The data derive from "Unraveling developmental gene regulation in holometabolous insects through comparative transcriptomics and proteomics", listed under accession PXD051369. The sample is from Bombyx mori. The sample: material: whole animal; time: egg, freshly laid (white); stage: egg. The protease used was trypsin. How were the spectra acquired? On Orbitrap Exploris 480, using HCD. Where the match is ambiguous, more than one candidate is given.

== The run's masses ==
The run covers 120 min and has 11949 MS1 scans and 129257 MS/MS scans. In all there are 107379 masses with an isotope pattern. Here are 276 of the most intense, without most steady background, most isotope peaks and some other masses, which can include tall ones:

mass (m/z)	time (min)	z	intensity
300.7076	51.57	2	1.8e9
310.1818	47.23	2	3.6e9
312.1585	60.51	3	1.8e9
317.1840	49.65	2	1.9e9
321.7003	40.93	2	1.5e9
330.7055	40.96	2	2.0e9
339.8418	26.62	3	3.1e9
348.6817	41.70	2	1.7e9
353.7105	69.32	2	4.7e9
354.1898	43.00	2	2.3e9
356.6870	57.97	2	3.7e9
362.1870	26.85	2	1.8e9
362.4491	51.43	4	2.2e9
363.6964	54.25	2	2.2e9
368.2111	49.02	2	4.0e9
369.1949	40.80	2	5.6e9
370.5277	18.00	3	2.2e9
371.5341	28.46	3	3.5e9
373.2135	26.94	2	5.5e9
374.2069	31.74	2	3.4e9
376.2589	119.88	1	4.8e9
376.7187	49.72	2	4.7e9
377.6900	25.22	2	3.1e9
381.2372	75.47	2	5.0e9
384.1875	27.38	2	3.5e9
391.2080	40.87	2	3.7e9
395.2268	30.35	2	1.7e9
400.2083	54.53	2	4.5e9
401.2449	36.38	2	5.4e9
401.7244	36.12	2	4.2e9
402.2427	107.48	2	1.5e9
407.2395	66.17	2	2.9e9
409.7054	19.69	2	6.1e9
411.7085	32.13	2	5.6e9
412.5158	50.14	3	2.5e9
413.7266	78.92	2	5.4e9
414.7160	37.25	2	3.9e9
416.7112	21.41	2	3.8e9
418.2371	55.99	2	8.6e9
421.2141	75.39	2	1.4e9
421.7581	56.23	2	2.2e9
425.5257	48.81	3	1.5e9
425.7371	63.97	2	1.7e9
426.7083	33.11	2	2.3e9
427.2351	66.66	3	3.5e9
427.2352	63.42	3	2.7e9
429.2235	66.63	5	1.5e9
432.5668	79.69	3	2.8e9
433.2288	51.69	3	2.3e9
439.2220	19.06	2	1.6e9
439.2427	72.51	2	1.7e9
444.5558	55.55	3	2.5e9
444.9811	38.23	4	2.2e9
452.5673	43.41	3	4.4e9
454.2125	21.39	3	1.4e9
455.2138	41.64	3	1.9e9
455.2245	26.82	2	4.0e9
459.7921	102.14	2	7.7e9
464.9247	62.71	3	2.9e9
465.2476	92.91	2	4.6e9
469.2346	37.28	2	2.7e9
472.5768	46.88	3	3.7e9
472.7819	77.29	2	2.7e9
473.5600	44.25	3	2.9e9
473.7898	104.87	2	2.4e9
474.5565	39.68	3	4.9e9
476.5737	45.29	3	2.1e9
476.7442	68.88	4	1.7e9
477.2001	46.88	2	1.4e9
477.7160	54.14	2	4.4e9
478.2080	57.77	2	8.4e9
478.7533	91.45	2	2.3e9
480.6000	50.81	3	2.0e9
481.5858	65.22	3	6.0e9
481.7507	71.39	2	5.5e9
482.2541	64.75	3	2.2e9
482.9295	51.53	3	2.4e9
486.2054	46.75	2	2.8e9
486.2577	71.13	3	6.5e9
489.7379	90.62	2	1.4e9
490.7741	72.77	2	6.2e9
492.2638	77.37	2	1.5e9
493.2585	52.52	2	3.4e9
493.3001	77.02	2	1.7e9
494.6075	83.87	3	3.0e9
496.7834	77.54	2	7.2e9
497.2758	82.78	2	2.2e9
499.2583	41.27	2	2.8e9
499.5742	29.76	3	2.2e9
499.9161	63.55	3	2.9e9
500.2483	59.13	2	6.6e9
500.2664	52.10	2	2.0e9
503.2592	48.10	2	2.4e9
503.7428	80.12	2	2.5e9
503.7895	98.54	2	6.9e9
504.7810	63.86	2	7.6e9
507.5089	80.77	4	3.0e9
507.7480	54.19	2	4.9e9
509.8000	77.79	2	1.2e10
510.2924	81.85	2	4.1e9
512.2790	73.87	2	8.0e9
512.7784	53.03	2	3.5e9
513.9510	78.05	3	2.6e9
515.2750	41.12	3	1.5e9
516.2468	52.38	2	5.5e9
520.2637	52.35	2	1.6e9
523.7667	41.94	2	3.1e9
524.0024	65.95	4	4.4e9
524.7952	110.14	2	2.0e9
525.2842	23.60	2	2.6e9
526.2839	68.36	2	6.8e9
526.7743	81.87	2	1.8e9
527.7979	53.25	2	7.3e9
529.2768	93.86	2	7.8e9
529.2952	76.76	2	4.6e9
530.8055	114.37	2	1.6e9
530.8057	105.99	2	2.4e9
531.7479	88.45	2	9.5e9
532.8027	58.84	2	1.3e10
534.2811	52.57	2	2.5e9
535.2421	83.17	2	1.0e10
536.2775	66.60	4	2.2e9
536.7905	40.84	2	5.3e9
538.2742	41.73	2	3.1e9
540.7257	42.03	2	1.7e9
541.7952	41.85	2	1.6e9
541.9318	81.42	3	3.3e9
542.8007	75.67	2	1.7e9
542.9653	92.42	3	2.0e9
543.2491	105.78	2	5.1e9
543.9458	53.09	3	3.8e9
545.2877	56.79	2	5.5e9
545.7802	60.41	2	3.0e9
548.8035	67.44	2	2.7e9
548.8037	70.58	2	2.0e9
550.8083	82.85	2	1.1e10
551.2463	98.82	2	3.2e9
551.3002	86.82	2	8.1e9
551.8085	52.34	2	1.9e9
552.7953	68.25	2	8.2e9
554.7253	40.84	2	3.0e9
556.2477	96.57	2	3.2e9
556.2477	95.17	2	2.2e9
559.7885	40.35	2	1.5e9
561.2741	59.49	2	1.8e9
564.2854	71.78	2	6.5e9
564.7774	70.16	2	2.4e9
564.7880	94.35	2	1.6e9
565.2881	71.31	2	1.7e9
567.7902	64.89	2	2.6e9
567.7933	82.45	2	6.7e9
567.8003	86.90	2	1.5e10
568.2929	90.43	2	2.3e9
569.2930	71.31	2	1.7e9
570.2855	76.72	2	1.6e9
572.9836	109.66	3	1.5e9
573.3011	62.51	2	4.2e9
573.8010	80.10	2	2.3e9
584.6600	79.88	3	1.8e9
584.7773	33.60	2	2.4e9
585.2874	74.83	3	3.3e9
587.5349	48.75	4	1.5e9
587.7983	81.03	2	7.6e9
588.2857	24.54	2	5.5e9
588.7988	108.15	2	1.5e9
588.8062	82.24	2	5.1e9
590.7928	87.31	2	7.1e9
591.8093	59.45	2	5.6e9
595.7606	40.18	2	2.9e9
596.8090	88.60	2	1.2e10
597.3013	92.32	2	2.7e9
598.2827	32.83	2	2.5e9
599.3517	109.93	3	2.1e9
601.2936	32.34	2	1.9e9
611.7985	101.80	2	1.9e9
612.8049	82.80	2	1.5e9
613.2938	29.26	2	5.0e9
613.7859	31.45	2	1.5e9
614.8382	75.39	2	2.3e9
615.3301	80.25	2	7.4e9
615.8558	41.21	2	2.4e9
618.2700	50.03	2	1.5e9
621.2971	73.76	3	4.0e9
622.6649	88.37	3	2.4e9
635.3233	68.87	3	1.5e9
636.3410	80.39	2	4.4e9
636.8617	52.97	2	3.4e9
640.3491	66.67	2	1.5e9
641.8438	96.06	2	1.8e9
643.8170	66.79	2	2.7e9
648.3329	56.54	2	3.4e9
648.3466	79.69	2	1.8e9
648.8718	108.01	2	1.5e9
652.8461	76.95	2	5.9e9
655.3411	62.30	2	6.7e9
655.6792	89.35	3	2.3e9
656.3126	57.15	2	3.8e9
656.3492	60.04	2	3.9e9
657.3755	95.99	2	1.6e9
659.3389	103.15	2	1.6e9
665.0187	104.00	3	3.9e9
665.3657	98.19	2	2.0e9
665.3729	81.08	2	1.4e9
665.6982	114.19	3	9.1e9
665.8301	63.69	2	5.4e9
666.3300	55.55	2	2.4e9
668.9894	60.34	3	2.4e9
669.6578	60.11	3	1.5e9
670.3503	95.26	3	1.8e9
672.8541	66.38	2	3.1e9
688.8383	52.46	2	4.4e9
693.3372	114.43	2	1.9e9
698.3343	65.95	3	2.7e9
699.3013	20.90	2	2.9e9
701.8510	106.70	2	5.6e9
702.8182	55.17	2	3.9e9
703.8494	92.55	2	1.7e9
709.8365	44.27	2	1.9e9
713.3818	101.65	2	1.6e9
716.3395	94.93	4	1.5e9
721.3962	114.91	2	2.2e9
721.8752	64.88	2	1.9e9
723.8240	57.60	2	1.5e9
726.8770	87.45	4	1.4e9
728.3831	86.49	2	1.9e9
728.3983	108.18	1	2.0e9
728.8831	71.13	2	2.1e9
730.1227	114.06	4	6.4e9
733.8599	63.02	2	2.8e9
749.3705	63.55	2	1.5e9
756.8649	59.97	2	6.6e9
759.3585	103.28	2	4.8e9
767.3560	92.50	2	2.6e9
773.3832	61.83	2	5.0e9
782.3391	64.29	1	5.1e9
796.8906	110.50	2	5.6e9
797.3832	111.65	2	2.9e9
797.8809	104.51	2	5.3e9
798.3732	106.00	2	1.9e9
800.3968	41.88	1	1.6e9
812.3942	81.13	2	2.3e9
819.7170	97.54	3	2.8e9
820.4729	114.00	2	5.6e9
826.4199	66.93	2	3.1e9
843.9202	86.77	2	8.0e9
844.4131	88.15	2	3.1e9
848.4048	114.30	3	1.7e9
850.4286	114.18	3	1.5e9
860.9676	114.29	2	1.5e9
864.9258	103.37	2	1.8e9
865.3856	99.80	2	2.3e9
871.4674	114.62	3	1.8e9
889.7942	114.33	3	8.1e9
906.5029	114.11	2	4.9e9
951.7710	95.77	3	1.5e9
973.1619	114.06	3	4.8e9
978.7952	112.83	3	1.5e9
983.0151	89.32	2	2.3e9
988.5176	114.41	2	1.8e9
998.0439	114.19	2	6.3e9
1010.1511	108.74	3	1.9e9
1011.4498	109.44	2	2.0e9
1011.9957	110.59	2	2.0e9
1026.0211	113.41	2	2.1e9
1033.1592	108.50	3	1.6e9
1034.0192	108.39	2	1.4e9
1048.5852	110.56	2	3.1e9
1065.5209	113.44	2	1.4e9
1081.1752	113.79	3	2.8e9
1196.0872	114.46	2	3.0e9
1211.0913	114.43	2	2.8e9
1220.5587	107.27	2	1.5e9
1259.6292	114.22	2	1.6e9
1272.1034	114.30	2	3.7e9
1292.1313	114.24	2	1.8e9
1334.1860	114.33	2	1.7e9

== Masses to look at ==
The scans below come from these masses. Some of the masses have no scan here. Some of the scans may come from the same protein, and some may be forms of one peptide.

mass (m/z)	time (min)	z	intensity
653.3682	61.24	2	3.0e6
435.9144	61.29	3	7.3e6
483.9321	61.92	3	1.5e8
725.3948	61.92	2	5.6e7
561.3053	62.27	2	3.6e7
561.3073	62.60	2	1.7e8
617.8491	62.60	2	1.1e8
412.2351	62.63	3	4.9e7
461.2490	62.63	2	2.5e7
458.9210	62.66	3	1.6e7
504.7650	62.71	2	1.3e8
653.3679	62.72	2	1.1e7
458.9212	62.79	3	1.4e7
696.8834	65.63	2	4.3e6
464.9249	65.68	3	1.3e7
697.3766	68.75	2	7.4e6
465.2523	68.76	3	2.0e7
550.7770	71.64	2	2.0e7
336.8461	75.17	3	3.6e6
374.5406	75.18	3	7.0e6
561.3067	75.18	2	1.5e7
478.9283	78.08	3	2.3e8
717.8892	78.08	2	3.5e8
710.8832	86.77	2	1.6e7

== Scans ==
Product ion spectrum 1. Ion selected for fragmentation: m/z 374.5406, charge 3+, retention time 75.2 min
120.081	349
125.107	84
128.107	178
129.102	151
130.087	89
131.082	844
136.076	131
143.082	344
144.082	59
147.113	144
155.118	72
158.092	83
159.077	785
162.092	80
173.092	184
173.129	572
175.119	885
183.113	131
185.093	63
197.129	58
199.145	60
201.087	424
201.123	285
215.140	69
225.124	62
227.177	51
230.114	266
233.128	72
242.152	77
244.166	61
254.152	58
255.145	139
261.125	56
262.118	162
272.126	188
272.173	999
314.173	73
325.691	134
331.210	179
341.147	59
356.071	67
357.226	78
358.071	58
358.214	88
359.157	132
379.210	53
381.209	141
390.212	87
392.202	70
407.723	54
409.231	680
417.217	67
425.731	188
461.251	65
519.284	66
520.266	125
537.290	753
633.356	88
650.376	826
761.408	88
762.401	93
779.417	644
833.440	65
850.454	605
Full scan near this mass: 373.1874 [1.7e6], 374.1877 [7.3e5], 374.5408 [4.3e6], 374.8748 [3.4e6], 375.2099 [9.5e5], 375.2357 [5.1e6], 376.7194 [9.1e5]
Match: LSAAELQHPR
Probability correct: 0.99
Source protein: Vitellogenin (VG, Q27309)
Ion assignments: y1 = 175.119, y2 = 272.173, y3 = 409.231, y4 = 537.290, y5 = 650.376, y5++ = 325.691, y6 = 779.417, y6++ = 390.212, y8++ = 461.251, b2 = 201.123, b8 = 850.454, b8++ = 425.731, y1-NH3 = 158.092, y2-NH3 = 255.145, y3-NH3 = 392.202, y4-H2O = 519.284, y4-NH3 = 520.266, y5-NH3 = 633.356, y6-H2O = 761.408, y6-NH3 = 762.401, y6-H2O++ = 381.209, y7-NH3 = 833.440, b2-H2O = 183.113, b3-H2O = 254.152, b8-NH3++ = 417.217, a2 = 173.129, a3 = 244.166, internal SA-CO = 131.082, internal AA = 143.082, internal SA = 159.077, internal AE-CO = 173.092, internal AE = 201.087, internal SAA = 230.114, internal LQ = 242.152, internal AAE = 272.126, internal AEL = 314.173, internal SAAE = 359.157, internal LQH = 379.210

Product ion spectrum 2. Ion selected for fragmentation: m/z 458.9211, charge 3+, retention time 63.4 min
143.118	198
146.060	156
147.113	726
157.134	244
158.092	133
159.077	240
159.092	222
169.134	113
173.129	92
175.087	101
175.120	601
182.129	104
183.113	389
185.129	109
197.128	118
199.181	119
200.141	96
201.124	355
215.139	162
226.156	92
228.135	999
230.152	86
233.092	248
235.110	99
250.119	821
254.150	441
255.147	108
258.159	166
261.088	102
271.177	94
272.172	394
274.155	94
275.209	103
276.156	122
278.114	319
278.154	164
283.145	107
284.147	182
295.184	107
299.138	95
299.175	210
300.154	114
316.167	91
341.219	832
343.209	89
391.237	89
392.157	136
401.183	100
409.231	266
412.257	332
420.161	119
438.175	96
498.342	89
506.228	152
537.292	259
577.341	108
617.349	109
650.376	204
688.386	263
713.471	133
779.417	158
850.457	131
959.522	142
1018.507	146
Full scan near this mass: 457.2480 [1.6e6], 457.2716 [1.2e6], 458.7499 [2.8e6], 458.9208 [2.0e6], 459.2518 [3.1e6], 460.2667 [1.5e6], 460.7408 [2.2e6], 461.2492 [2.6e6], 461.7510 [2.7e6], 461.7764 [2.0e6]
Match: S[Dehydrated]AILSAAELQHPR
Probability correct: 0.45
Not ruled out: SAILS[Dehydrated]AAELQHPR (confidence 0.35)
Too few site-determining ions to place the modification firmly.
Source protein: Vitellogenin (VG, Q27309), if the peptide is right
Ion assignments (first sequence): y1 = 175.120, y2 = 272.172, y3 = 409.231, y4 = 537.292, y5 = 650.376, y6 = 779.417, y7 = 850.457, b3 = 254.150, y1-NH3 = 158.092, y2-NH3 = 255.147, a3 = 226.156

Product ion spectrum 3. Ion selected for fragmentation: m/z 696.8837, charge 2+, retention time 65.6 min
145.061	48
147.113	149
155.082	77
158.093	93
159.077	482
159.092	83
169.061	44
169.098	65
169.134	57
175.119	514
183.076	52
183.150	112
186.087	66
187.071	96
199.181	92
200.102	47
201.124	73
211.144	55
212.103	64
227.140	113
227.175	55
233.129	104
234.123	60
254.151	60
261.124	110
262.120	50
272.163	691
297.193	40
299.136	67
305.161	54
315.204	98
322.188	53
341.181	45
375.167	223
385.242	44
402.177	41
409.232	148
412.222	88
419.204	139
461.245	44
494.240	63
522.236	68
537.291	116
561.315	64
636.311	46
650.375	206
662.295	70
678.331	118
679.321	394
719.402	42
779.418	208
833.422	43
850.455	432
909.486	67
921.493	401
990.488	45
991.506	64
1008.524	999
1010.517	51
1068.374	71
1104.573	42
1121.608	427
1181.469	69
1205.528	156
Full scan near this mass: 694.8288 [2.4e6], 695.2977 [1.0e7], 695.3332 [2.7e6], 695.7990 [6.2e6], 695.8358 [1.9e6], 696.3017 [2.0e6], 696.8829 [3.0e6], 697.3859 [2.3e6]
Compared with scan 1, the neutral mass is about 271.15 Da heavier. Recurring here: scan 1's y1, y3, y4, y5, y6 and y8++. Moved by the same mass: scan 1's b8 to 1121.608 (b11 here).
Match: SAILSAAELQHPR
Probability correct: 0.99
Source protein: Vitellogenin (VG, Q27309)
Ion assignments: y1 = 175.119, y3 = 409.232, y4 = 537.291, y5 = 650.375, y6 = 779.418, y7 = 850.455, y8 = 921.493, y8++ = 461.245, y9 = 1008.524, b2 = 159.077, b3 = 272.163, b4 = 385.242, b11 = 1121.608, y1-NH3 = 158.093, y7-NH3 = 833.422, y9-NH3 = 991.506, b3-H2O = 254.151, b11-NH3 = 1104.573, internal IL-CO = 199.181, internal LS = 201.124, internal IL = 227.175

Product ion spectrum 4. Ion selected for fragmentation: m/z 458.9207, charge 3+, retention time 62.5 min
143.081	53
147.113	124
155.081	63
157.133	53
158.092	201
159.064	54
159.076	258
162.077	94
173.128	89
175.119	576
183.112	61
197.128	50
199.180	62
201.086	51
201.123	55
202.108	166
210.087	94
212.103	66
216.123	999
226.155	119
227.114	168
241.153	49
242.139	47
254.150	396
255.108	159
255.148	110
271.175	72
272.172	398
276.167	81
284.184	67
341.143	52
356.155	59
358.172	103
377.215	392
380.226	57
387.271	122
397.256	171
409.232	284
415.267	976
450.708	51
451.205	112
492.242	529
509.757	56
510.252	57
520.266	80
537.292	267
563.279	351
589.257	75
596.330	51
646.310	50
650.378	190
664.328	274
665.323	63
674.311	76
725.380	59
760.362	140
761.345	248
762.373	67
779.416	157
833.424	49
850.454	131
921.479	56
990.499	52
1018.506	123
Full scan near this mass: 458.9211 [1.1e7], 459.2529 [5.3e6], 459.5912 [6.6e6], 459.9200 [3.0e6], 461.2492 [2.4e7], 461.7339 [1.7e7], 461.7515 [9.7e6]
Match: SAILS[Dehydrated]AAELQHPR
Probability correct: 0.50
Not ruled out: S[Dehydrated]AILSAAELQHPR (confidence 0.30)
Too few site-determining ions to place the modification firmly.
Source protein: Vitellogenin (VG, Q27309), if the peptide is right
Ion assignments (first sequence): y1 = 175.119, y2 = 272.172, y3 = 409.232, y4 = 537.292, y5 = 650.378, y6 = 779.416, y7 = 850.454, y8 = 921.479, y9 = 990.499, b2 = 159.076, b7 = 596.330, b8 = 725.380, y1-NH3 = 158.092, y2-NH3 = 255.148, y4-NH3 = 520.266, y7-NH3 = 833.424, b3-H2O = 254.150, internal S[Dehydrated]AA = 212.103, internal S[Dehydrated]AAE = 341.143

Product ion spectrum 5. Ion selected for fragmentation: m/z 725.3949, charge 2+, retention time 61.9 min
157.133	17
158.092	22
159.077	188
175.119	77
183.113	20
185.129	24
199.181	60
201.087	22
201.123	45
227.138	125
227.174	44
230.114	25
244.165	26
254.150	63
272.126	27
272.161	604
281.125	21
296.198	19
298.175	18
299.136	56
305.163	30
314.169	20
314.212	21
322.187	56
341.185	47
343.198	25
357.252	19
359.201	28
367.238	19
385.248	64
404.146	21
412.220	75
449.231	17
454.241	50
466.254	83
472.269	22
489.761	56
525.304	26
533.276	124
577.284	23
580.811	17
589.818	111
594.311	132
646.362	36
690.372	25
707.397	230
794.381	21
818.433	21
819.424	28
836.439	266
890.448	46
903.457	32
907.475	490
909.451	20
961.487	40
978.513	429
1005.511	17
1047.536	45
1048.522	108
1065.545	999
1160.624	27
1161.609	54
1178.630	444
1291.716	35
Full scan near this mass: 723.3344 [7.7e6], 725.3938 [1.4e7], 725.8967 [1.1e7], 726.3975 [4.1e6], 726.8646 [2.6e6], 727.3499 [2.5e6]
Against scan 3, the neutral mass is about 57.02 Da heavier. Shared peaks include scan 3's b2, b3, b4 and y1. Shifted by that mass: scan 3's b11 to 1178.630, y3 to 466.254, y4 to 594.311, y5 to 707.397, y6 to 836.439.
Match: SAILSAAELQH[Carbamidomethyl]PR
Probability correct: 0.75
Source protein: Vitellogenin (VG, Q27309), if the peptide is right
Ion assignments: y1 = 175.119, y3 = 466.254, y4 = 594.311, y5 = 707.397, y6 = 836.439, y7 = 907.475, y7++ = 454.241, y8 = 978.513, y8++ = 489.761, y9 = 1065.545, y9++ = 533.276, y11 = 1291.716, y11++ = 646.362, b2 = 159.077, b3 = 272.161, b4 = 385.248, b11 = 1178.630, b11++ = 589.818, y1-NH3 = 158.092, y3-NH3 = 449.231, y4-NH3 = 577.284, y5-NH3 = 690.372, y6-H2O = 818.433, y7-NH3 = 890.448, y8-NH3 = 961.487, y9-H2O = 1047.536, y9-NH3 = 1048.522, b3-H2O = 254.150, b4-H2O = 367.238, b6-H2O = 525.304, b11-H2O++ = 580.811, a3 = 244.165, a4 = 357.252, internal AI-CO = 157.133, internal LS-H2O = 183.113, internal AI = 185.129, internal IL-CO = 199.181, internal AE = 201.087, internal LS = 201.123, internal IL = 227.174, internal SAA = 230.114, internal AAE = 272.126, internal AEL = 314.169, internal LSAA = 343.198

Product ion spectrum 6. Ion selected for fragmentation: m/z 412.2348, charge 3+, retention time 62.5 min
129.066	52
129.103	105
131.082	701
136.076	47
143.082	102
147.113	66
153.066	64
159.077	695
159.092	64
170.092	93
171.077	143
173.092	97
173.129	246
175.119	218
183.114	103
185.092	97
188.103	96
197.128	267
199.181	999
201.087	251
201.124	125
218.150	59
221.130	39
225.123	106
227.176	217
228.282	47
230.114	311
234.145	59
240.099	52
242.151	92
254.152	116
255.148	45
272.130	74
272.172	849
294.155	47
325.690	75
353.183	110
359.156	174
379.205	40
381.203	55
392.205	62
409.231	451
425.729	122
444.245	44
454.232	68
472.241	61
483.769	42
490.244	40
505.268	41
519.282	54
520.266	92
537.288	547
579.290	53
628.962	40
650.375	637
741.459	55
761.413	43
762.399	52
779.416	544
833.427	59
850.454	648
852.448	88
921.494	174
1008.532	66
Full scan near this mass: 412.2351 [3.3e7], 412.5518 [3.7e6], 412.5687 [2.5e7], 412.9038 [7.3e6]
Against scan 1, the neutral mass is about 113.08 Da heavier. Shared peaks include that scan's y1, y2, y3, y4, y5, y5++ and y6.
Match: ILSAAELQHPR
Probability correct: 0.99
Source protein: Vitellogenin (VG, Q27309)
Ion assignments: y1 = 175.119, y2 = 272.172, y3 = 409.231, y4 = 537.288, y5 = 650.375, y5++ = 325.690, y6 = 779.416, y7 = 850.454, y7++ = 425.729, y8 = 921.494, y9 = 1008.532, b2 = 227.176, y2-NH3 = 255.148, y3-NH3 = 392.205, y4-H2O = 519.282, y4-NH3 = 520.266, y6-H2O = 761.413, y6-NH3 = 762.399, y6-H2O++ = 381.203, y7-NH3 = 833.427, a2 = 199.181, internal SA-CO = 131.082, internal AA = 143.082, internal SA = 159.077, internal AE-CO = 173.092, internal LS-CO = 173.129, internal LS-H2O = 183.114, internal AE = 201.087, internal LS = 201.124, internal SAA = 230.114, internal LQ = 242.151, internal SAAE = 359.156

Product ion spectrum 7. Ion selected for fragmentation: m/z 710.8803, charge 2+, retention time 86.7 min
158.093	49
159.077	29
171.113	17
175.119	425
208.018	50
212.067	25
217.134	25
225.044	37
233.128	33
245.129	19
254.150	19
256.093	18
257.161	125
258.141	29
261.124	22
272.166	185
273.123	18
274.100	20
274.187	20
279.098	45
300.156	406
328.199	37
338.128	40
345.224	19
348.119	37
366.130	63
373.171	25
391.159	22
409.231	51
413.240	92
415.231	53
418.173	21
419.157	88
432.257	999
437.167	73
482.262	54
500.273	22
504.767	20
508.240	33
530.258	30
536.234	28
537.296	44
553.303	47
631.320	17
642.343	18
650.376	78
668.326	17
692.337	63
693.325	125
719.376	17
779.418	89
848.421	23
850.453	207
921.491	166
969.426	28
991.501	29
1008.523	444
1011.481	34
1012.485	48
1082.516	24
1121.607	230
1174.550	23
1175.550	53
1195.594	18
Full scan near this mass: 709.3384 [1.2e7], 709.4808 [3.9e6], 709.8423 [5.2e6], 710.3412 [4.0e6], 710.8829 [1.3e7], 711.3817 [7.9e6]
Relative to scan 3, the neutral mass is about 27.99 Da heavier. The peaks in common include scan 3's y1, y3, y5, y6, y7, y8 and y9. Shifted by that mass: that scan's b3 to 300.156, b4 to 413.240.
Match: [Formyl]-SAILSAAELQHPR
Probability correct: 0.70
Not ruled out: S[Formyl]AILSAAELQHPR (confidence 0.10)
Too few site-determining ions to place the modification firmly.
Source protein: Vitellogenin (VG, Q27309), if the peptide is right
Ion assignments (first sequence): y1 = 175.119, y3 = 409.231, y5 = 650.376, y6 = 779.418, y7 = 850.453, y8 = 921.491, y9 = 1008.523, y9++ = 504.767, y10 = 1121.607, b3 = 300.156, b4 = 413.240, b5 = 500.273, b7 = 642.343, y1-NH3 = 158.093, y9-NH3 = 991.501, b5-H2O = 482.262, b6-H2O = 553.303, a2 = 159.077

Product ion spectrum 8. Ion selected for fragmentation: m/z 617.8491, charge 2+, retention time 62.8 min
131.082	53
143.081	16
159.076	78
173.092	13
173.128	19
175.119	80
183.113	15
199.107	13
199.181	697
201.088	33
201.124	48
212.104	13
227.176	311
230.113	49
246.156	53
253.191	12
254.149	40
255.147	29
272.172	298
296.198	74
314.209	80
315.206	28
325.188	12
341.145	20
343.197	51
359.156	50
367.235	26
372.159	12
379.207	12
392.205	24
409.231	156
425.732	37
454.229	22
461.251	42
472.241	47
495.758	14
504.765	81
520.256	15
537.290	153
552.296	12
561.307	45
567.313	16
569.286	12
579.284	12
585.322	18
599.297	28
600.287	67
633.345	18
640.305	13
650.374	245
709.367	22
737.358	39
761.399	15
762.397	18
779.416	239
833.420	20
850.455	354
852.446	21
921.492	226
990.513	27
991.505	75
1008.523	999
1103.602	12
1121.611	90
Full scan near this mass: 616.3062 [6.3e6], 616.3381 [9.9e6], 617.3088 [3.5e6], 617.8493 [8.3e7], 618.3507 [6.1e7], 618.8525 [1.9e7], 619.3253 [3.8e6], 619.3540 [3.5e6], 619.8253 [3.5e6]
The same neutral mass as scan 6, in a different charge state and at about the same time. The peaks in common include that scan's y3, y4, y5, y6, y7, y7++, y8 and y9.
Match: ILSAAELQHPR
Probability correct: 0.99
Source protein: Vitellogenin (VG, Q27309)
Ion assignments: y1 = 175.119, y2 = 272.172, y3 = 409.231, y4 = 537.290, y5 = 650.374, y6 = 779.416, y7 = 850.455, y7++ = 425.732, y8 = 921.492, y8++ = 461.251, y9 = 1008.523, y9++ = 504.765, y10 = 1121.611, y10++ = 561.307, b2 = 227.176, b3 = 314.209, b6 = 585.322, y2-NH3 = 255.147, y3-NH3 = 392.205, y5-NH3 = 633.345, y6-H2O = 761.399, y6-NH3 = 762.397, y7-NH3 = 833.420, y9-H2O = 990.513, y9-NH3 = 991.505, y9-H2O++ = 495.758, y10-H2O = 1103.602, y10-H2O++ = 552.296, b3-H2O = 296.198, b4-H2O = 367.235, b6-H2O = 567.313, a2 = 199.181, internal SA-CO = 131.082, internal AA = 143.081, internal SA = 159.076, internal AE-CO = 173.092, internal LS-CO = 173.128, internal LS-H2O = 183.113, internal AE = 201.088, internal LS = 201.124, internal SAA-H2O = 212.104, internal SAA = 230.113, internal LSAA = 343.197, internal SAAE = 359.156, internal LQH = 379.207

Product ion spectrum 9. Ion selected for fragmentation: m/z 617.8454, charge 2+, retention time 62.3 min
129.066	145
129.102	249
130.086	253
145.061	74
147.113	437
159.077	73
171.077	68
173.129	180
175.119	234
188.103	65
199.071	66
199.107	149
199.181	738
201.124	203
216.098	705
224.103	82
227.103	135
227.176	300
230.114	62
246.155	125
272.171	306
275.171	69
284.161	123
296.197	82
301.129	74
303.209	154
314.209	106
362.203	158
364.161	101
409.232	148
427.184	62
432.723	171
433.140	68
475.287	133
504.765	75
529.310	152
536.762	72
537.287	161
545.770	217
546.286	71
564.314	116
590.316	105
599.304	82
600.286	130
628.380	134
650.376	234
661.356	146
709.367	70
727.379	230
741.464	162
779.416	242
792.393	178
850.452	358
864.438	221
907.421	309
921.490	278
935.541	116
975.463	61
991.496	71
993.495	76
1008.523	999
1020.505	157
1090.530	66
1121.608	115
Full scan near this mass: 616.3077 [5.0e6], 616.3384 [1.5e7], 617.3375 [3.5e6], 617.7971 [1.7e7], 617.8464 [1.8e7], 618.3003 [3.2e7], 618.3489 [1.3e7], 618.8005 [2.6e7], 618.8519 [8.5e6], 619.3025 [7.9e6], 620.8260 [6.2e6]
The same neutral mass as scan 6, at another charge and at about the same time. The peaks in common include scan 6's y2, y3, y4, y5, y6, y7, y8 and y9.
Match: ILSAAELQHPR
Probability correct: 0.90
Source protein: Vitellogenin (VG, Q27309)
Ion assignments: y1 = 175.119, y2 = 272.171, y3 = 409.232, y4 = 537.287, y5 = 650.376, y6 = 779.416, y7 = 850.452, y8 = 921.490, y9 = 1008.523, y9++ = 504.765, y10 = 1121.608, b2 = 227.176, b3 = 314.209, y9-NH3 = 991.496, b3-H2O = 296.197, a2 = 199.181, internal SAA = 230.114

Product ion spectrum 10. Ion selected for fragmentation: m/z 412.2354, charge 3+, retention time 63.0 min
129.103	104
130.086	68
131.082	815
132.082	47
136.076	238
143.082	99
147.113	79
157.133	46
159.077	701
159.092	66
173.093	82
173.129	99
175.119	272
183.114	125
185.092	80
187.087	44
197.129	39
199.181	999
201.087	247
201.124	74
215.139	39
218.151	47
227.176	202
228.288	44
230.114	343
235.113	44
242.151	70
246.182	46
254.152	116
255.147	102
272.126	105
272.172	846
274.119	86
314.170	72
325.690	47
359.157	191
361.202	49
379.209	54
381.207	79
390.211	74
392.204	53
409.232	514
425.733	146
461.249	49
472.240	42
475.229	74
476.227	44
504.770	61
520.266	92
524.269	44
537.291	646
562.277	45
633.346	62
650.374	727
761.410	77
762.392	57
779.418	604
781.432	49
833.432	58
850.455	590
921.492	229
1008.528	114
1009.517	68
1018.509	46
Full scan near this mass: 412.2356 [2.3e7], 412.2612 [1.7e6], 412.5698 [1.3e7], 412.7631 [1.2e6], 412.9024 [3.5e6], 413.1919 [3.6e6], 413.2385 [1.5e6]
Same neutral mass as scan 8, in a different charge state and at about the same time. Shared peaks include that scan's y5, y6, y7, y7++, y8, y8++, y9 and y9++.
Match: ILSAAELQHPR
Probability correct: 0.99
Source protein: Vitellogenin (VG, Q27309)
Ion assignments: y1 = 175.119, y2 = 272.172, y3 = 409.232, y4 = 537.291, y5 = 650.374, y5++ = 325.690, y6 = 779.418, y6++ = 390.211, y7 = 850.455, y7++ = 425.733, y8 = 921.492, y8++ = 461.249, y9 = 1008.528, y9++ = 504.770, b2 = 227.176, y2-NH3 = 255.147, y3-NH3 = 392.204, y4-NH3 = 520.266, y5-NH3 = 633.346, y6-H2O = 761.410, y6-NH3 = 762.392, y6-H2O++ = 381.207, y7-NH3 = 833.432, a2 = 199.181, internal SA-CO = 131.082, internal AA = 143.082, internal SA = 159.077, internal AE-CO = 173.093, internal LS-CO = 173.129, internal LS-H2O = 183.114, internal AE = 201.087, internal LS = 201.124, internal SAA = 230.114, internal LQ = 242.151, internal AAE = 272.126, internal AEL = 314.170, internal SAAE = 359.157, internal LQH = 379.209

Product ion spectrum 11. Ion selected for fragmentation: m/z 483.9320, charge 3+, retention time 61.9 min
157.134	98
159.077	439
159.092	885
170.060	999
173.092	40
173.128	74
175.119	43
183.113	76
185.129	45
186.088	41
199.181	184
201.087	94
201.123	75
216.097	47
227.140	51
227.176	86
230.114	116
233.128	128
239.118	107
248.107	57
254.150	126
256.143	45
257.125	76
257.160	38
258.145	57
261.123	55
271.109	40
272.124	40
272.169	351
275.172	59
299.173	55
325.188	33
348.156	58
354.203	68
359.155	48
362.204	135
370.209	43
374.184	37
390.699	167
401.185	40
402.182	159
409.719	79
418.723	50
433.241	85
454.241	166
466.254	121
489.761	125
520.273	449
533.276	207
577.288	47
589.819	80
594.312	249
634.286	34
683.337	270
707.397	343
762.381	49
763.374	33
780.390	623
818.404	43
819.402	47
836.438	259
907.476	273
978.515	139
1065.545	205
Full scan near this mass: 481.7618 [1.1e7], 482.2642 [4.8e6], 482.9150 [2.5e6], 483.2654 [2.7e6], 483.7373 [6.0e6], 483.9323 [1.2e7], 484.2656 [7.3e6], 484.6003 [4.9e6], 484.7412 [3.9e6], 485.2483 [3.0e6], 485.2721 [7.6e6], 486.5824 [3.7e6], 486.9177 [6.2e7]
Against scan 3, this peptide measures about 57.02 Da heavier. Shared peaks include scan 3's b2 and y1. Moved by the same mass: scan 3's y3 to 466.254, y4 to 594.312, y5 to 707.397, y6 to 836.438, y7 to 907.476.
Match: SAILSAAELQH[Carbamidomethyl]PR
Probability correct: 0.90
Source protein: Vitellogenin (VG, Q27309)
Ion assignments: y1 = 175.119, y2 = 272.169, y3 = 466.254, y4 = 594.312, y5 = 707.397, y5++ = 354.203, y6 = 836.438, y6++ = 418.723, y7 = 907.476, y7++ = 454.241, y8 = 978.515, y8++ = 489.761, y9 = 1065.545, y9++ = 533.276, b2 = 159.077, b11++ = 589.819, y4-NH3 = 577.288, y6-H2O++ = 409.719, b3-H2O = 254.150, internal SAA = 230.114, internal AAE = 272.124, internal SAAE = 359.155

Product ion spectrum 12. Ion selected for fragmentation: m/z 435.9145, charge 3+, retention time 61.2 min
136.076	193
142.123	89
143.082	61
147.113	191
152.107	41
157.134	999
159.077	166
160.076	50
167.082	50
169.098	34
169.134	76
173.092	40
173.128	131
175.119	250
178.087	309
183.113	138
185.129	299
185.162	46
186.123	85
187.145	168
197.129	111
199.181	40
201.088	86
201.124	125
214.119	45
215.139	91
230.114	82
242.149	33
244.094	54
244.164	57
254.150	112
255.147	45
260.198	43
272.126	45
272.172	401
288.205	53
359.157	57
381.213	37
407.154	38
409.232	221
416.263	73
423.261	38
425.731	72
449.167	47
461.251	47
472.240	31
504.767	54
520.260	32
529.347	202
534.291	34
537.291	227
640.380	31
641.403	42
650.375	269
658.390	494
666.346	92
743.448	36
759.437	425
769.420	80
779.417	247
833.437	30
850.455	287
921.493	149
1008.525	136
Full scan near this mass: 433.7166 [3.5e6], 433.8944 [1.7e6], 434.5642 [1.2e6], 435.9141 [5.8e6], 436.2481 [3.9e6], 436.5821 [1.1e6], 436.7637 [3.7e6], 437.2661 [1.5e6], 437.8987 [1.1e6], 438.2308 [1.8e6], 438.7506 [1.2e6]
Relative to scan 10, the neutral mass is about 71.04 Da heavier. Shared peaks include that scan's y5, y6, y7, y7++, y8, y8++, y9 and y9++.
Match: AILSAAELQHPR
Probability correct: 0.99
Source protein: Vitellogenin (VG, Q27309)
Ion assignments: y1 = 175.119, y2 = 272.172, y3 = 409.232, y4 = 537.291, y5 = 650.375, y6 = 779.417, y7 = 850.455, y7++ = 425.731, y8 = 921.493, y8++ = 461.251, y9 = 1008.525, y9++ = 504.767, b2 = 185.129, y2-NH3 = 255.147, y4-NH3 = 520.260, a2 = 157.134, internal AA = 143.082, internal SA = 159.077, internal AE-CO = 173.092, internal LS-CO = 173.128, internal LS-H2O = 183.113, internal AE = 201.088, internal LS = 201.124, internal SAA = 230.114, internal LQ = 242.149, internal AAE = 272.126, internal SAAE = 359.157

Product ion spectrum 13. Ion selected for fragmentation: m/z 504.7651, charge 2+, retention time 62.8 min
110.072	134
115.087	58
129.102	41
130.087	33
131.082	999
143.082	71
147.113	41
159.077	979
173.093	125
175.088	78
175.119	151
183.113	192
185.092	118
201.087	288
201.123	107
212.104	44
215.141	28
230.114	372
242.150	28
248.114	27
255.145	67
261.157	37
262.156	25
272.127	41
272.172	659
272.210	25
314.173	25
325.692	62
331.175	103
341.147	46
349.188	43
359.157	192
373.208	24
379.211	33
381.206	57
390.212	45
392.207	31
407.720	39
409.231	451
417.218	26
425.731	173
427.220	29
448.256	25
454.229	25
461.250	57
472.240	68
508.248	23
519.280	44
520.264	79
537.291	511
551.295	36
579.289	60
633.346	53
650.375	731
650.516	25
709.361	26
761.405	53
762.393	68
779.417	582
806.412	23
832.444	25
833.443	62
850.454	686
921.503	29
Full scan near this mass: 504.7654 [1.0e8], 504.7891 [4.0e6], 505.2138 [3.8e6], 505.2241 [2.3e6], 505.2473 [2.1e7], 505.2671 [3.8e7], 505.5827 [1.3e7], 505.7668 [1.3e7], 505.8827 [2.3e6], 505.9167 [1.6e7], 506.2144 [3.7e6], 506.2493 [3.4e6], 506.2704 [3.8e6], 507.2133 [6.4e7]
Compared with scan 1, this peptide measures about 113.08 Da lighter. The peaks in common include that scan's y2, y3, y4, y5, y5++, y6, y6++ and y8++.
Match: SAAELQHPR
Probability correct: 0.99
Source protein: Vitellogenin (VG, Q27309)
Ion assignments: y1 = 175.119, y2 = 272.172, y3 = 409.231, y4 = 537.291, y5 = 650.375, y5++ = 325.692, y6 = 779.417, y6++ = 390.212, y7 = 850.454, y7++ = 425.731, y8++ = 461.250, b2 = 159.077, b3 = 230.114, b4 = 359.157, b5 = 472.240, y2-NH3 = 255.145, y3-NH3 = 392.207, y4-H2O = 519.280, y4-NH3 = 520.264, y5-NH3 = 633.346, y6-H2O = 761.405, y6-NH3 = 762.393, y6-H2O++ = 381.206, y7-H2O = 832.444, y7-NH3++ = 417.218, b3-H2O = 212.104, b4-H2O = 341.147, b5-H2O = 454.229, a2 = 131.082, internal AA-CO = 115.087, internal AA = 143.082, internal AE-CO = 173.093, internal AE = 201.087, internal LQ = 242.150, internal AAE = 272.127, internal AEL = 314.173, internal LQH = 379.211, immonium H = 110.072

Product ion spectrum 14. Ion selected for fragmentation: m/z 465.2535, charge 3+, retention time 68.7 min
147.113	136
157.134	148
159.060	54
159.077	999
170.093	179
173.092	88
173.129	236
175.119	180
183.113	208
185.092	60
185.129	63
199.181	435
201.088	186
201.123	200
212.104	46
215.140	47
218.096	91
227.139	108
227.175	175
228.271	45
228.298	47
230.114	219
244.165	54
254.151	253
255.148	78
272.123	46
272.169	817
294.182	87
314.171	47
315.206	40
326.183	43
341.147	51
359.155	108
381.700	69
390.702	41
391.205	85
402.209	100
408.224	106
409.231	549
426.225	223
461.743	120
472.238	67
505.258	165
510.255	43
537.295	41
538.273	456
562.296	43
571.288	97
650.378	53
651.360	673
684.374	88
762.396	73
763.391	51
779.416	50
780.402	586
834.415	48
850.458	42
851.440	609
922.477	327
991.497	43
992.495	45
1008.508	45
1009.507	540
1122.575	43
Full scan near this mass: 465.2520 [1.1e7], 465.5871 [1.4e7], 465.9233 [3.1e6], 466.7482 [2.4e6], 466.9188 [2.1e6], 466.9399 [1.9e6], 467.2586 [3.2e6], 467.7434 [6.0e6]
Compared with scan 3, this peptide measures about 0.99 Da heavier. Recurring here: scan 3's b2, y1 and y3. Shifted by that mass: that scan's b11 to 1122.575, y4 to 538.273, y5 to 651.360, y6 to 780.402, y7 to 851.440.
Match: SAILSAAELQ[Deamidated]HPR
Probability correct: 0.99
Source protein: Vitellogenin (VG, Q27309)
Ion assignments: y1 = 175.119, y2 = 272.169, y3 = 409.231, y4 = 538.273, y5 = 651.360, y5++ = 326.183, y6 = 780.402, y6++ = 390.702, y7 = 851.440, y7++ = 426.225, y8 = 922.477, y8++ = 461.743, y9 = 1009.507, y9++ = 505.258, b2 = 159.077, b11 = 1122.575, y2-NH3 = 255.148, y6-H2O = 762.396, y6-H2O++ = 381.700, y7-NH3 = 834.415, y9-H2O = 991.497, b3-H2O = 254.151, a3 = 244.165, internal AI-CO = 157.134, internal AE-CO = 173.092, internal LS-CO = 173.129, internal LS-H2O = 183.113, internal AI = 185.129, internal IL-CO = 199.181, internal AE = 201.088, internal LS = 201.123, internal SAA-H2O = 212.104, internal IL = 227.175, internal SAA = 230.114, internal AAE = 272.123, internal AEL = 314.171, internal SAAE = 359.155, y9-H2O M+1 = 992.495

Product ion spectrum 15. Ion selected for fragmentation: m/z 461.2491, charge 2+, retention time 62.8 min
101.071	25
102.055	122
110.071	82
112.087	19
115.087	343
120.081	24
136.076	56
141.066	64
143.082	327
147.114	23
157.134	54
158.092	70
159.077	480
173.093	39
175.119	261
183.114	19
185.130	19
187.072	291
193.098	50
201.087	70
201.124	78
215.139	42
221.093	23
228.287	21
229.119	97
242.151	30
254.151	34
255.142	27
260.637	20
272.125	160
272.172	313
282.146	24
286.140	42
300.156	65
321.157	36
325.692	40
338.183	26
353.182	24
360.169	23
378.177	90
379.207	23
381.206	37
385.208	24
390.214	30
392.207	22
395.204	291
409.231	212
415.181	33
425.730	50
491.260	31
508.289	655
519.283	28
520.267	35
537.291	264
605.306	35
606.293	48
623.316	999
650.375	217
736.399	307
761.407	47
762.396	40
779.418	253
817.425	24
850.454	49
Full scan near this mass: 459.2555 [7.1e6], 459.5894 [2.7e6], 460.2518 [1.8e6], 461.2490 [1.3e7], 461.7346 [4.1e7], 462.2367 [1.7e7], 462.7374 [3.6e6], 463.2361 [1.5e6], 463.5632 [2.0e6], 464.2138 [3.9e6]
Compared with scan 13, the neutral mass is about 87.03 Da lighter. Shared peaks include that scan's y3, y4, y5, y5++, y6, y6++, y7 and y7++. Shifted by that mass: scan 13's b3 to 143.082 (b2 here), b4 to 272.125 (b3 here), b5 to 385.208 (b4 here).
Match: AAELQHPR
Probability correct: 0.99
Source protein: Vitellogenin (VG, Q27309)
Ion assignments: y1 = 175.119, y2 = 272.172, y3 = 409.231, y4 = 537.291, y5 = 650.375, y5++ = 325.692, y6 = 779.418, y6++ = 390.214, y7 = 850.454, y7++ = 425.730, b2 = 143.082, b3 = 272.125, b4 = 385.208, y1-NH3 = 158.092, y2-NH3 = 255.142, y3-NH3 = 392.207, y4-H2O = 519.283, y4-NH3 = 520.267, y4-NH3++ = 260.637, y6-H2O = 761.407, y6-NH3 = 762.396, y6-H2O++ = 381.206, a2 = 115.087, internal LQH = 379.207, immonium Q = 101.071, immonium E = 102.055, immonium H = 110.071, immonium R-NH3 = 112.087

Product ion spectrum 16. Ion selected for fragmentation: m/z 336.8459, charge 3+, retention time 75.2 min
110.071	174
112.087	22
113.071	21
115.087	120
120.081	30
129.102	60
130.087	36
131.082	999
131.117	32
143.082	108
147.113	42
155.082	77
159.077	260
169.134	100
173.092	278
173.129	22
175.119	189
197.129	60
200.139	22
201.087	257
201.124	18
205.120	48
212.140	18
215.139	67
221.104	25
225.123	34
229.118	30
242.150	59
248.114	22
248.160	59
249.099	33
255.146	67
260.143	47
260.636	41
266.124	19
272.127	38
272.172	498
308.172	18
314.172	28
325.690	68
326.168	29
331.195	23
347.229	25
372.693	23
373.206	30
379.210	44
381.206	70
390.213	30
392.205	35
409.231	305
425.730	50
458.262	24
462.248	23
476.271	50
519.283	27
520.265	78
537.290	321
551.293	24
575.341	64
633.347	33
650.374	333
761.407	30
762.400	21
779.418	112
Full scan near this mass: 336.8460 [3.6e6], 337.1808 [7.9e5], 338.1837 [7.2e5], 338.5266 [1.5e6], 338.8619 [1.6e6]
Same neutral mass as scan 13, at another charge, but 12 min later. Recurring here: scan 13's y2, y3, y4, y5, y5++, y6, y6++ and y7++.
Match: SAAELQHPR
Probability correct: 0.99
Source protein: Vitellogenin (VG, Q27309)
Ion assignments: y1 = 175.119, y2 = 272.172, y3 = 409.231, y3++ = 205.120, y4 = 537.290, y5 = 650.374, y5++ = 325.690, y6 = 779.418, y6++ = 390.213, y7++ = 425.730, b2 = 159.077, y2-NH3 = 255.146, y3-NH3 = 392.205, y4-H2O = 519.283, y4-NH3 = 520.265, y4-NH3++ = 260.636, y5-NH3 = 633.347, y6-H2O = 761.407, y6-H2O++ = 381.206, a2 = 131.082, internal AA-CO = 115.087, internal AA = 143.082, internal AE-CO = 173.092, internal AE = 201.087, internal LQ = 242.150, internal QH = 266.124, internal AAE = 272.127, internal AEL = 314.172, internal LQH = 379.210, immonium H = 110.071, immonium R-NH3 = 112.087

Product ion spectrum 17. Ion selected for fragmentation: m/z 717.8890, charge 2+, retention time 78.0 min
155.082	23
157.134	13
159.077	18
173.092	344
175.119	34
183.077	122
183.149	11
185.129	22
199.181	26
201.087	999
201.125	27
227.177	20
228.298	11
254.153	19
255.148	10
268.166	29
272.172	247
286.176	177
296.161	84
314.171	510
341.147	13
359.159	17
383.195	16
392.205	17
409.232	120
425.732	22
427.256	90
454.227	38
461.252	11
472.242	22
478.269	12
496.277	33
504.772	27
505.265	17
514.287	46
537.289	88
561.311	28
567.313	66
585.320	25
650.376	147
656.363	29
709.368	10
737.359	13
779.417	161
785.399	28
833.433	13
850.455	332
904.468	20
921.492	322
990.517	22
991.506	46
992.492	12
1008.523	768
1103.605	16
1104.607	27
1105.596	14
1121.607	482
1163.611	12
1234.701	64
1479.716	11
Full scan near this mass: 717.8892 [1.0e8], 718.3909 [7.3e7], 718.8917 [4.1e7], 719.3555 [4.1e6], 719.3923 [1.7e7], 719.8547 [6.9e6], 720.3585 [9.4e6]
Compared with scan 3, this peptide measures about 42.01 Da heavier. Recurring here: scan 3's y3, y4, y5, y6, y7, y8, y8++ and y9. Shifted by that mass: scan 3's b2 to 201.087, b3 to 314.171, b4 to 427.256, b11 to 1163.611.
Match: [Acetyl]-SAILSAAELQHPR
Probability correct: 0.90
Source protein: Vitellogenin (VG, Q27309)
Ion assignments: y1 = 175.119, y2 = 272.172, y3 = 409.232, y4 = 537.289, y5 = 650.376, y6 = 779.417, y7 = 850.455, y7++ = 425.732, y8 = 921.492, y8++ = 461.252, y9 = 1008.523, y9++ = 504.772, y10 = 1121.607, y10++ = 561.311, y11 = 1234.701, b2 = 201.087, b3 = 314.171, b4 = 427.256, b5 = 514.287, b6 = 585.320, b7 = 656.363, b8 = 785.399, b11 = 1163.611, y2-NH3 = 255.148, y3-NH3 = 392.205, y7-NH3 = 833.433, y8-NH3 = 904.468, y9-H2O = 990.517, y9-NH3 = 991.506, y10-H2O = 1103.605, b2-H2O = 183.077, b3-H2O = 296.161, b5-H2O = 496.277, b6-H2O = 567.313, a2 = 173.092, a3 = 286.176, parent-NH3++ = 709.368, internal AI-CO = 157.134, internal SA = 159.077, internal AI = 185.129, internal IL-CO = 199.181, internal LS = 201.125, internal IL = 227.177, internal SAAE = 359.159

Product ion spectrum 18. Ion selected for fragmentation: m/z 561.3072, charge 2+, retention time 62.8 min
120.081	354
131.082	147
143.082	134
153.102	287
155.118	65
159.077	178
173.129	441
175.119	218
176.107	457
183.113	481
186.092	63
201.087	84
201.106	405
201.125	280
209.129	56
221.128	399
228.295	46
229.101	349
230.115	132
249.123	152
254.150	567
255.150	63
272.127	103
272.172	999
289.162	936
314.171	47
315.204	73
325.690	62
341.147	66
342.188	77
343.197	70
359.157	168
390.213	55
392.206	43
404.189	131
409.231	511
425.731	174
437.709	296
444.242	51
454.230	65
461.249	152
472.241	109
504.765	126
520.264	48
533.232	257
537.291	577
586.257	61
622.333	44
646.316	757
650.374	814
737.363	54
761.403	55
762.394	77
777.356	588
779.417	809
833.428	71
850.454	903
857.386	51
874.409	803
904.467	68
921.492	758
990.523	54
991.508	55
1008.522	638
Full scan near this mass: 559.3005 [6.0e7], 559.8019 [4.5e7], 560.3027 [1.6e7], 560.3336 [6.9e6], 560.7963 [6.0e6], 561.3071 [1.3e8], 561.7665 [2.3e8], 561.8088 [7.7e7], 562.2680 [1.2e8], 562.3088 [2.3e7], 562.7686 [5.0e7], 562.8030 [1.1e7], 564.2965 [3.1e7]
The same neutral mass as scan 1, in a different charge state, but 12 min earlier. Recurring here: scan 1's y2, y3, y4, y5, y5++, y6, y6++ and y8++.
Match: LSAAELQHPR
Probability correct: 0.99
Source protein: Vitellogenin (VG, Q27309)
Ion assignments: y1 = 175.119, y2 = 272.172, y3 = 409.231, y4 = 537.291, y5 = 650.374, y5++ = 325.690, y6 = 779.417, y6++ = 390.213, y8 = 921.492, y8++ = 461.249, y9 = 1008.522, y9++ = 504.765, b2 = 201.125, b4 = 343.197, b5 = 472.241, y3-NH3 = 392.206, y4-NH3 = 520.264, y6-H2O = 761.403, y6-NH3 = 762.394, y8-NH3 = 904.467, b2-H2O = 183.113, b3-H2O = 254.150, b5-H2O = 454.230, a2 = 173.129, a4 = 315.204, internal SA-CO = 131.082, internal AA = 143.082, internal SA = 159.077, internal AE = 201.087, internal SAA = 230.115, internal AEL = 314.171, internal SAAE = 359.157

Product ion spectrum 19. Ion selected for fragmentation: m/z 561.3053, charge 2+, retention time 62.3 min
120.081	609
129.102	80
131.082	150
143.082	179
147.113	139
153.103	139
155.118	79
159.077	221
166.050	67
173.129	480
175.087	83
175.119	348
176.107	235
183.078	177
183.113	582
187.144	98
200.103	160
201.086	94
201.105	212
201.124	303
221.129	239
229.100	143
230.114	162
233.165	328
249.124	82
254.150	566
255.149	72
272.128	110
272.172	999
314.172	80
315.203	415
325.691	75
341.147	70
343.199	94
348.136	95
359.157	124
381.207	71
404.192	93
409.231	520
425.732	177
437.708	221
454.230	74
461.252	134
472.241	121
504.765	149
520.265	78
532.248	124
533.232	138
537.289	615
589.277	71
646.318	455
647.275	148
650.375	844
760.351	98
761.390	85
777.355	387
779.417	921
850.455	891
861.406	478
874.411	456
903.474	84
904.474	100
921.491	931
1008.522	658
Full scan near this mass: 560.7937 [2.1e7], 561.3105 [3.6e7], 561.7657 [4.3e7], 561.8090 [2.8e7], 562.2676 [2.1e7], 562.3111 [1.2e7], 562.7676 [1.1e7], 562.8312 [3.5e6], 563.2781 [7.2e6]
The same precursor as scan 18. Shared peaks include scan 18's y4, y5, y5++, y6, y8, y8++, y9 and y9++.
Match: LSAAELQHPR
Probability correct: 0.99
Source protein: Vitellogenin (VG, Q27309)
Ion assignments: y1 = 175.119, y2 = 272.172, y3 = 409.231, y4 = 537.289, y5 = 650.375, y5++ = 325.691, y6 = 779.417, y8 = 921.491, y8++ = 461.252, y9 = 1008.522, y9++ = 504.765, b2 = 201.124, b4 = 343.199, b5 = 472.241, b8 = 850.455, b8++ = 425.732, y2-NH3 = 255.149, y4-NH3 = 520.265, y6-H2O++ = 381.207, y8-H2O = 903.474, y8-NH3 = 904.474, b2-H2O = 183.113, b3-H2O = 254.150, b5-H2O = 454.230, a2 = 173.129, a4 = 315.203, internal SA-CO = 131.082, internal AA = 143.082, internal SA = 159.077, internal AE-H2O = 183.078, internal AE = 201.086, internal SAA = 230.114, internal AEL = 314.172, internal SAAE = 359.157

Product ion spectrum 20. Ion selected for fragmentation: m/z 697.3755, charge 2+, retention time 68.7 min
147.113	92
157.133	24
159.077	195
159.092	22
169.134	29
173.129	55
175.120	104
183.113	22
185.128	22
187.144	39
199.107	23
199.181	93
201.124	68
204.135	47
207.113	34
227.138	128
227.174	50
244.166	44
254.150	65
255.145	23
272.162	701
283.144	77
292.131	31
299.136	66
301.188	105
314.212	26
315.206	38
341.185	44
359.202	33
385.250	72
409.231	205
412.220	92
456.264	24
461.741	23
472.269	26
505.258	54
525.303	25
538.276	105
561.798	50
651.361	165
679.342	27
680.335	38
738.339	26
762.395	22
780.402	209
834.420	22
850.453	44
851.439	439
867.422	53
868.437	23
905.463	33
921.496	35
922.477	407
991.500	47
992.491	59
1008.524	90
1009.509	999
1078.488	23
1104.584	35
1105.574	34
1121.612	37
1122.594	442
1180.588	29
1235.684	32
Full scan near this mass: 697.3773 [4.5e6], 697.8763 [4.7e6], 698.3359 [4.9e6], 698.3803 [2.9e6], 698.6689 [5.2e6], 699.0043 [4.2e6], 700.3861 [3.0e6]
The same neutral mass as scan 14, at another charge and at about the same time. Recurring here: that scan's y4, y5, y6, y7, y8, y8++, y9 and y9++.
Match: SAILSAAELQ[Deamidated]HPR
Probability correct: 0.99
Source protein: Vitellogenin (VG, Q27309)
Ion assignments: y1 = 175.120, y3 = 409.231, y4 = 538.276, y5 = 651.361, y6 = 780.402, y7 = 851.439, y8 = 922.477, y8++ = 461.741, y9 = 1009.509, y9++ = 505.258, y11 = 1235.684, b2 = 159.077, b3 = 272.162, b4 = 385.250, b11++ = 561.798, y2-NH3 = 255.145, y6-H2O = 762.395, y7-NH3 = 834.420, y9-H2O = 991.500, y9-NH3 = 992.491, b3-H2O = 254.150, b6-H2O = 525.303, a3 = 244.166, internal AI-CO = 157.133, internal LS-CO = 173.129, internal LS-H2O = 183.113, internal AI = 185.128, internal IL-CO = 199.181, internal LS = 201.124, internal IL = 227.174

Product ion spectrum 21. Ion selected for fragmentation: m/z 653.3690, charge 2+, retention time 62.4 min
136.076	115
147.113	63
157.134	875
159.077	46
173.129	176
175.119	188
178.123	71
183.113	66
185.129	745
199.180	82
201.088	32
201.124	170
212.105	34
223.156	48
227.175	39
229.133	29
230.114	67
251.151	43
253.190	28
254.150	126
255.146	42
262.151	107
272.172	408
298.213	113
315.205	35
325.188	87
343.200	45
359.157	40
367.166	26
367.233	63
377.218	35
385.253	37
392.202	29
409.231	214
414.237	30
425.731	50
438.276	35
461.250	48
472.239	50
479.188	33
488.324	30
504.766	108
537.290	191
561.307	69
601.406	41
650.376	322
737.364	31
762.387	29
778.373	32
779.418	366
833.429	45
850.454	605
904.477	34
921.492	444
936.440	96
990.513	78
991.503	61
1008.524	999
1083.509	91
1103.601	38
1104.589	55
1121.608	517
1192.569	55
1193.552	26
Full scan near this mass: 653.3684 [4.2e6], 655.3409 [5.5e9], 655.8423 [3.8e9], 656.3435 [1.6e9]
Same neutral mass as scan 12, in a different charge state. Shared peaks include scan 12's y5, y6, y7, y7++, y8, y8++, y9 and y9++.
Match: AILSAAELQHPR
Probability correct: 0.99
Source protein: Vitellogenin (VG, Q27309)
Ion assignments: y1 = 175.119, y2 = 272.172, y3 = 409.231, y4 = 537.290, y5 = 650.376, y6 = 779.418, y7 = 850.454, y7++ = 425.731, y8 = 921.492, y8++ = 461.250, y9 = 1008.524, y9++ = 504.766, y10 = 1121.608, y10++ = 561.307, b2 = 185.129, b3 = 298.213, y2-NH3 = 255.146, y3-NH3 = 392.202, y6-NH3 = 762.387, y7-NH3 = 833.429, y9-H2O = 990.513, y9-NH3 = 991.503, y10-H2O = 1103.601, y10-NH3 = 1104.589, b4-H2O = 367.233, b5-H2O = 438.276, a2 = 157.134, internal SA = 159.077, internal LS-CO = 173.129, internal LS-H2O = 183.113, internal IL-CO = 199.180, internal AE = 201.088, internal LS = 201.124, internal SAA-H2O = 212.105, internal IL = 227.175, internal SAA = 230.114, internal LSAA = 343.200, internal SAAE = 359.157

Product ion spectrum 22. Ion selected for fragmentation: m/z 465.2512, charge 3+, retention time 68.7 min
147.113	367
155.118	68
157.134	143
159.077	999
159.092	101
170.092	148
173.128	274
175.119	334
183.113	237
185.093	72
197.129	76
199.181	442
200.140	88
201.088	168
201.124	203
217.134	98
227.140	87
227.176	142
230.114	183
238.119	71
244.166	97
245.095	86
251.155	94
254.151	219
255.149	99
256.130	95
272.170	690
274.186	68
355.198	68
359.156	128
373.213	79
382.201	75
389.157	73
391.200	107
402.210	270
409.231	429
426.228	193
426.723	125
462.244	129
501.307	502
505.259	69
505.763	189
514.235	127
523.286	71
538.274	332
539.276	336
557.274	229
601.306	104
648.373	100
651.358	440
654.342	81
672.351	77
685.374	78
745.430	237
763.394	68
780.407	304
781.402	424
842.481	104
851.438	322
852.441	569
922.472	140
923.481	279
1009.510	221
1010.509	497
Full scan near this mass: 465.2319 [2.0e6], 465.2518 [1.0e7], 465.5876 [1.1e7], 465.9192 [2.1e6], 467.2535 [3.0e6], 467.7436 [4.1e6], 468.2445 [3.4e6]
The same neutral mass as scan 20, at another charge and at about the same time. The peaks in common include that scan's y3, y4, y5, y6, y7, y8, y9 and y9++.
Match: SAILSAAELQ[Deamidated]HPR
Probability correct: 0.99
Source protein: Vitellogenin (VG, Q27309)
Ion assignments: y1 = 175.119, y2 = 272.170, y3 = 409.231, y4 = 538.274, y5 = 651.358, y6 = 780.407, y7 = 851.438, y7++ = 426.228, y8 = 922.472, y9 = 1009.510, y9++ = 505.259, b2 = 159.077, y2-NH3 = 255.149, b3-H2O = 254.151, a3 = 244.166, internal SAA = 230.114, internal SAAE = 359.156

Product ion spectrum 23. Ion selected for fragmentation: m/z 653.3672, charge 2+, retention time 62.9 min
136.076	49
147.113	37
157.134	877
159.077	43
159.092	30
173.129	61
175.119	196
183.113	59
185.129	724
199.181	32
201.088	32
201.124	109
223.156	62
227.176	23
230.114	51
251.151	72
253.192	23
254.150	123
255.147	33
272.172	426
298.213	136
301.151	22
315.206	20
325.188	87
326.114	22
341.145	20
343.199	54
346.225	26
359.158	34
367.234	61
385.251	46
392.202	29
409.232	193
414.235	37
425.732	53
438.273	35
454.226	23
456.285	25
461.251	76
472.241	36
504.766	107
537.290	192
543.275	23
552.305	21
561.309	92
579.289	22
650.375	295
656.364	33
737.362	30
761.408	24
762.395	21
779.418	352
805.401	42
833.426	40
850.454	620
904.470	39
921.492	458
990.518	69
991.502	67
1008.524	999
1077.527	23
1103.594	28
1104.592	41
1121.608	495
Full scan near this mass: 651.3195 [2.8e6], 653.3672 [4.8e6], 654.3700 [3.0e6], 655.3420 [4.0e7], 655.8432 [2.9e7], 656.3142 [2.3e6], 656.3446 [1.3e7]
The same neutral mass as scan 12, at another charge, but 2 min later. The peaks in common include that scan's y5, y6, y7, y7++, y8, y8++, y9 and y9++.
Match: AILSAAELQHPR
Probability correct: 0.99
Source protein: Vitellogenin (VG, Q27309)
Ion assignments: y1 = 175.119, y2 = 272.172, y3 = 409.232, y4 = 537.290, y5 = 650.375, y6 = 779.418, y7 = 850.454, y7++ = 425.732, y8 = 921.492, y8++ = 461.251, y9 = 1008.524, y9++ = 504.766, y10 = 1121.608, y10++ = 561.309, b2 = 185.129, b3 = 298.213, b5 = 456.285, b7 = 656.364, y2-NH3 = 255.147, y3-NH3 = 392.202, y6-H2O = 761.408, y6-NH3 = 762.395, y7-NH3 = 833.426, y8-NH3 = 904.470, y9-H2O = 990.518, y9-NH3 = 991.502, y10-H2O = 1103.594, y10-NH3 = 1104.592, y10-H2O++ = 552.305, b4-H2O = 367.234, b5-H2O = 438.273, a2 = 157.134, internal SA = 159.077, internal LS-CO = 173.129, internal LS-H2O = 183.113, internal IL-CO = 199.181, internal AE = 201.088, internal LS = 201.124, internal IL = 227.176, internal SAA = 230.114, internal LSAA = 343.199, internal SAAE = 359.158

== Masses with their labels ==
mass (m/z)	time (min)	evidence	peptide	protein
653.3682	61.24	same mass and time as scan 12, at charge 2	AILSAAELQHPR	VG
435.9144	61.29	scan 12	AILSAAELQHPR	VG
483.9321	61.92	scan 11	SAILSAAELQH[Carbamidomethyl]PR	VG
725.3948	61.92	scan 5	SAILSAAELQH[Carbamidomethyl]PR (uncertain)	VG, if the peptide is right
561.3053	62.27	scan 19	LSAAELQHPR	VG
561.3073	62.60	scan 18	LSAAELQHPR	VG
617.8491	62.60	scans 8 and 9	ILSAAELQHPR	VG
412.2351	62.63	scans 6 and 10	ILSAAELQHPR	VG
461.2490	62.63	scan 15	AAELQHPR	VG
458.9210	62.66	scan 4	SAILS[Dehydrated]AAELQHPR (only a guess)	VG, if the peptide is right
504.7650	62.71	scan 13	SAAELQHPR	VG
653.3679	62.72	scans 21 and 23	AILSAAELQHPR	VG
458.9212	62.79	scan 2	S[Dehydrated]AILSAAELQHPR (only a guess)	VG, if the peptide is right
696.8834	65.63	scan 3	SAILSAAELQHPR	VG
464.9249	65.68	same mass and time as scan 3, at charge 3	SAILSAAELQHPR	VG
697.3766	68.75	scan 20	SAILSAAELQ[Deamidated]HPR	VG
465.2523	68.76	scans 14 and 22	SAILSAAELQ[Deamidated]HPR	VG
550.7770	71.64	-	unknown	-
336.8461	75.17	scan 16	SAAELQHPR	VG
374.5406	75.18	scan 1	LSAAELQHPR	VG
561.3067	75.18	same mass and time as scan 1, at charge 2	LSAAELQHPR	VG
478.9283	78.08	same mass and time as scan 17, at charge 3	[Acetyl]-SAILSAAELQHPR	VG
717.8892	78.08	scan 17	[Acetyl]-SAILSAAELQHPR	VG
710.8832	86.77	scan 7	[Formyl]-SAILSAAELQHPR (uncertain)	VG, if the peptide is right

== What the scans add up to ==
- Scans 1, 3, 6, 8, 9, 10, 11, 12, 13, 14, 15, 16, 17, 18, 19, 20, 21, 22 and 23: 6 peptides of Vitellogenin (VG, Q27309). These scans cover residues 742-754 of its 1782 residues. Scans 2, 4, 5 and 7 may belong here too.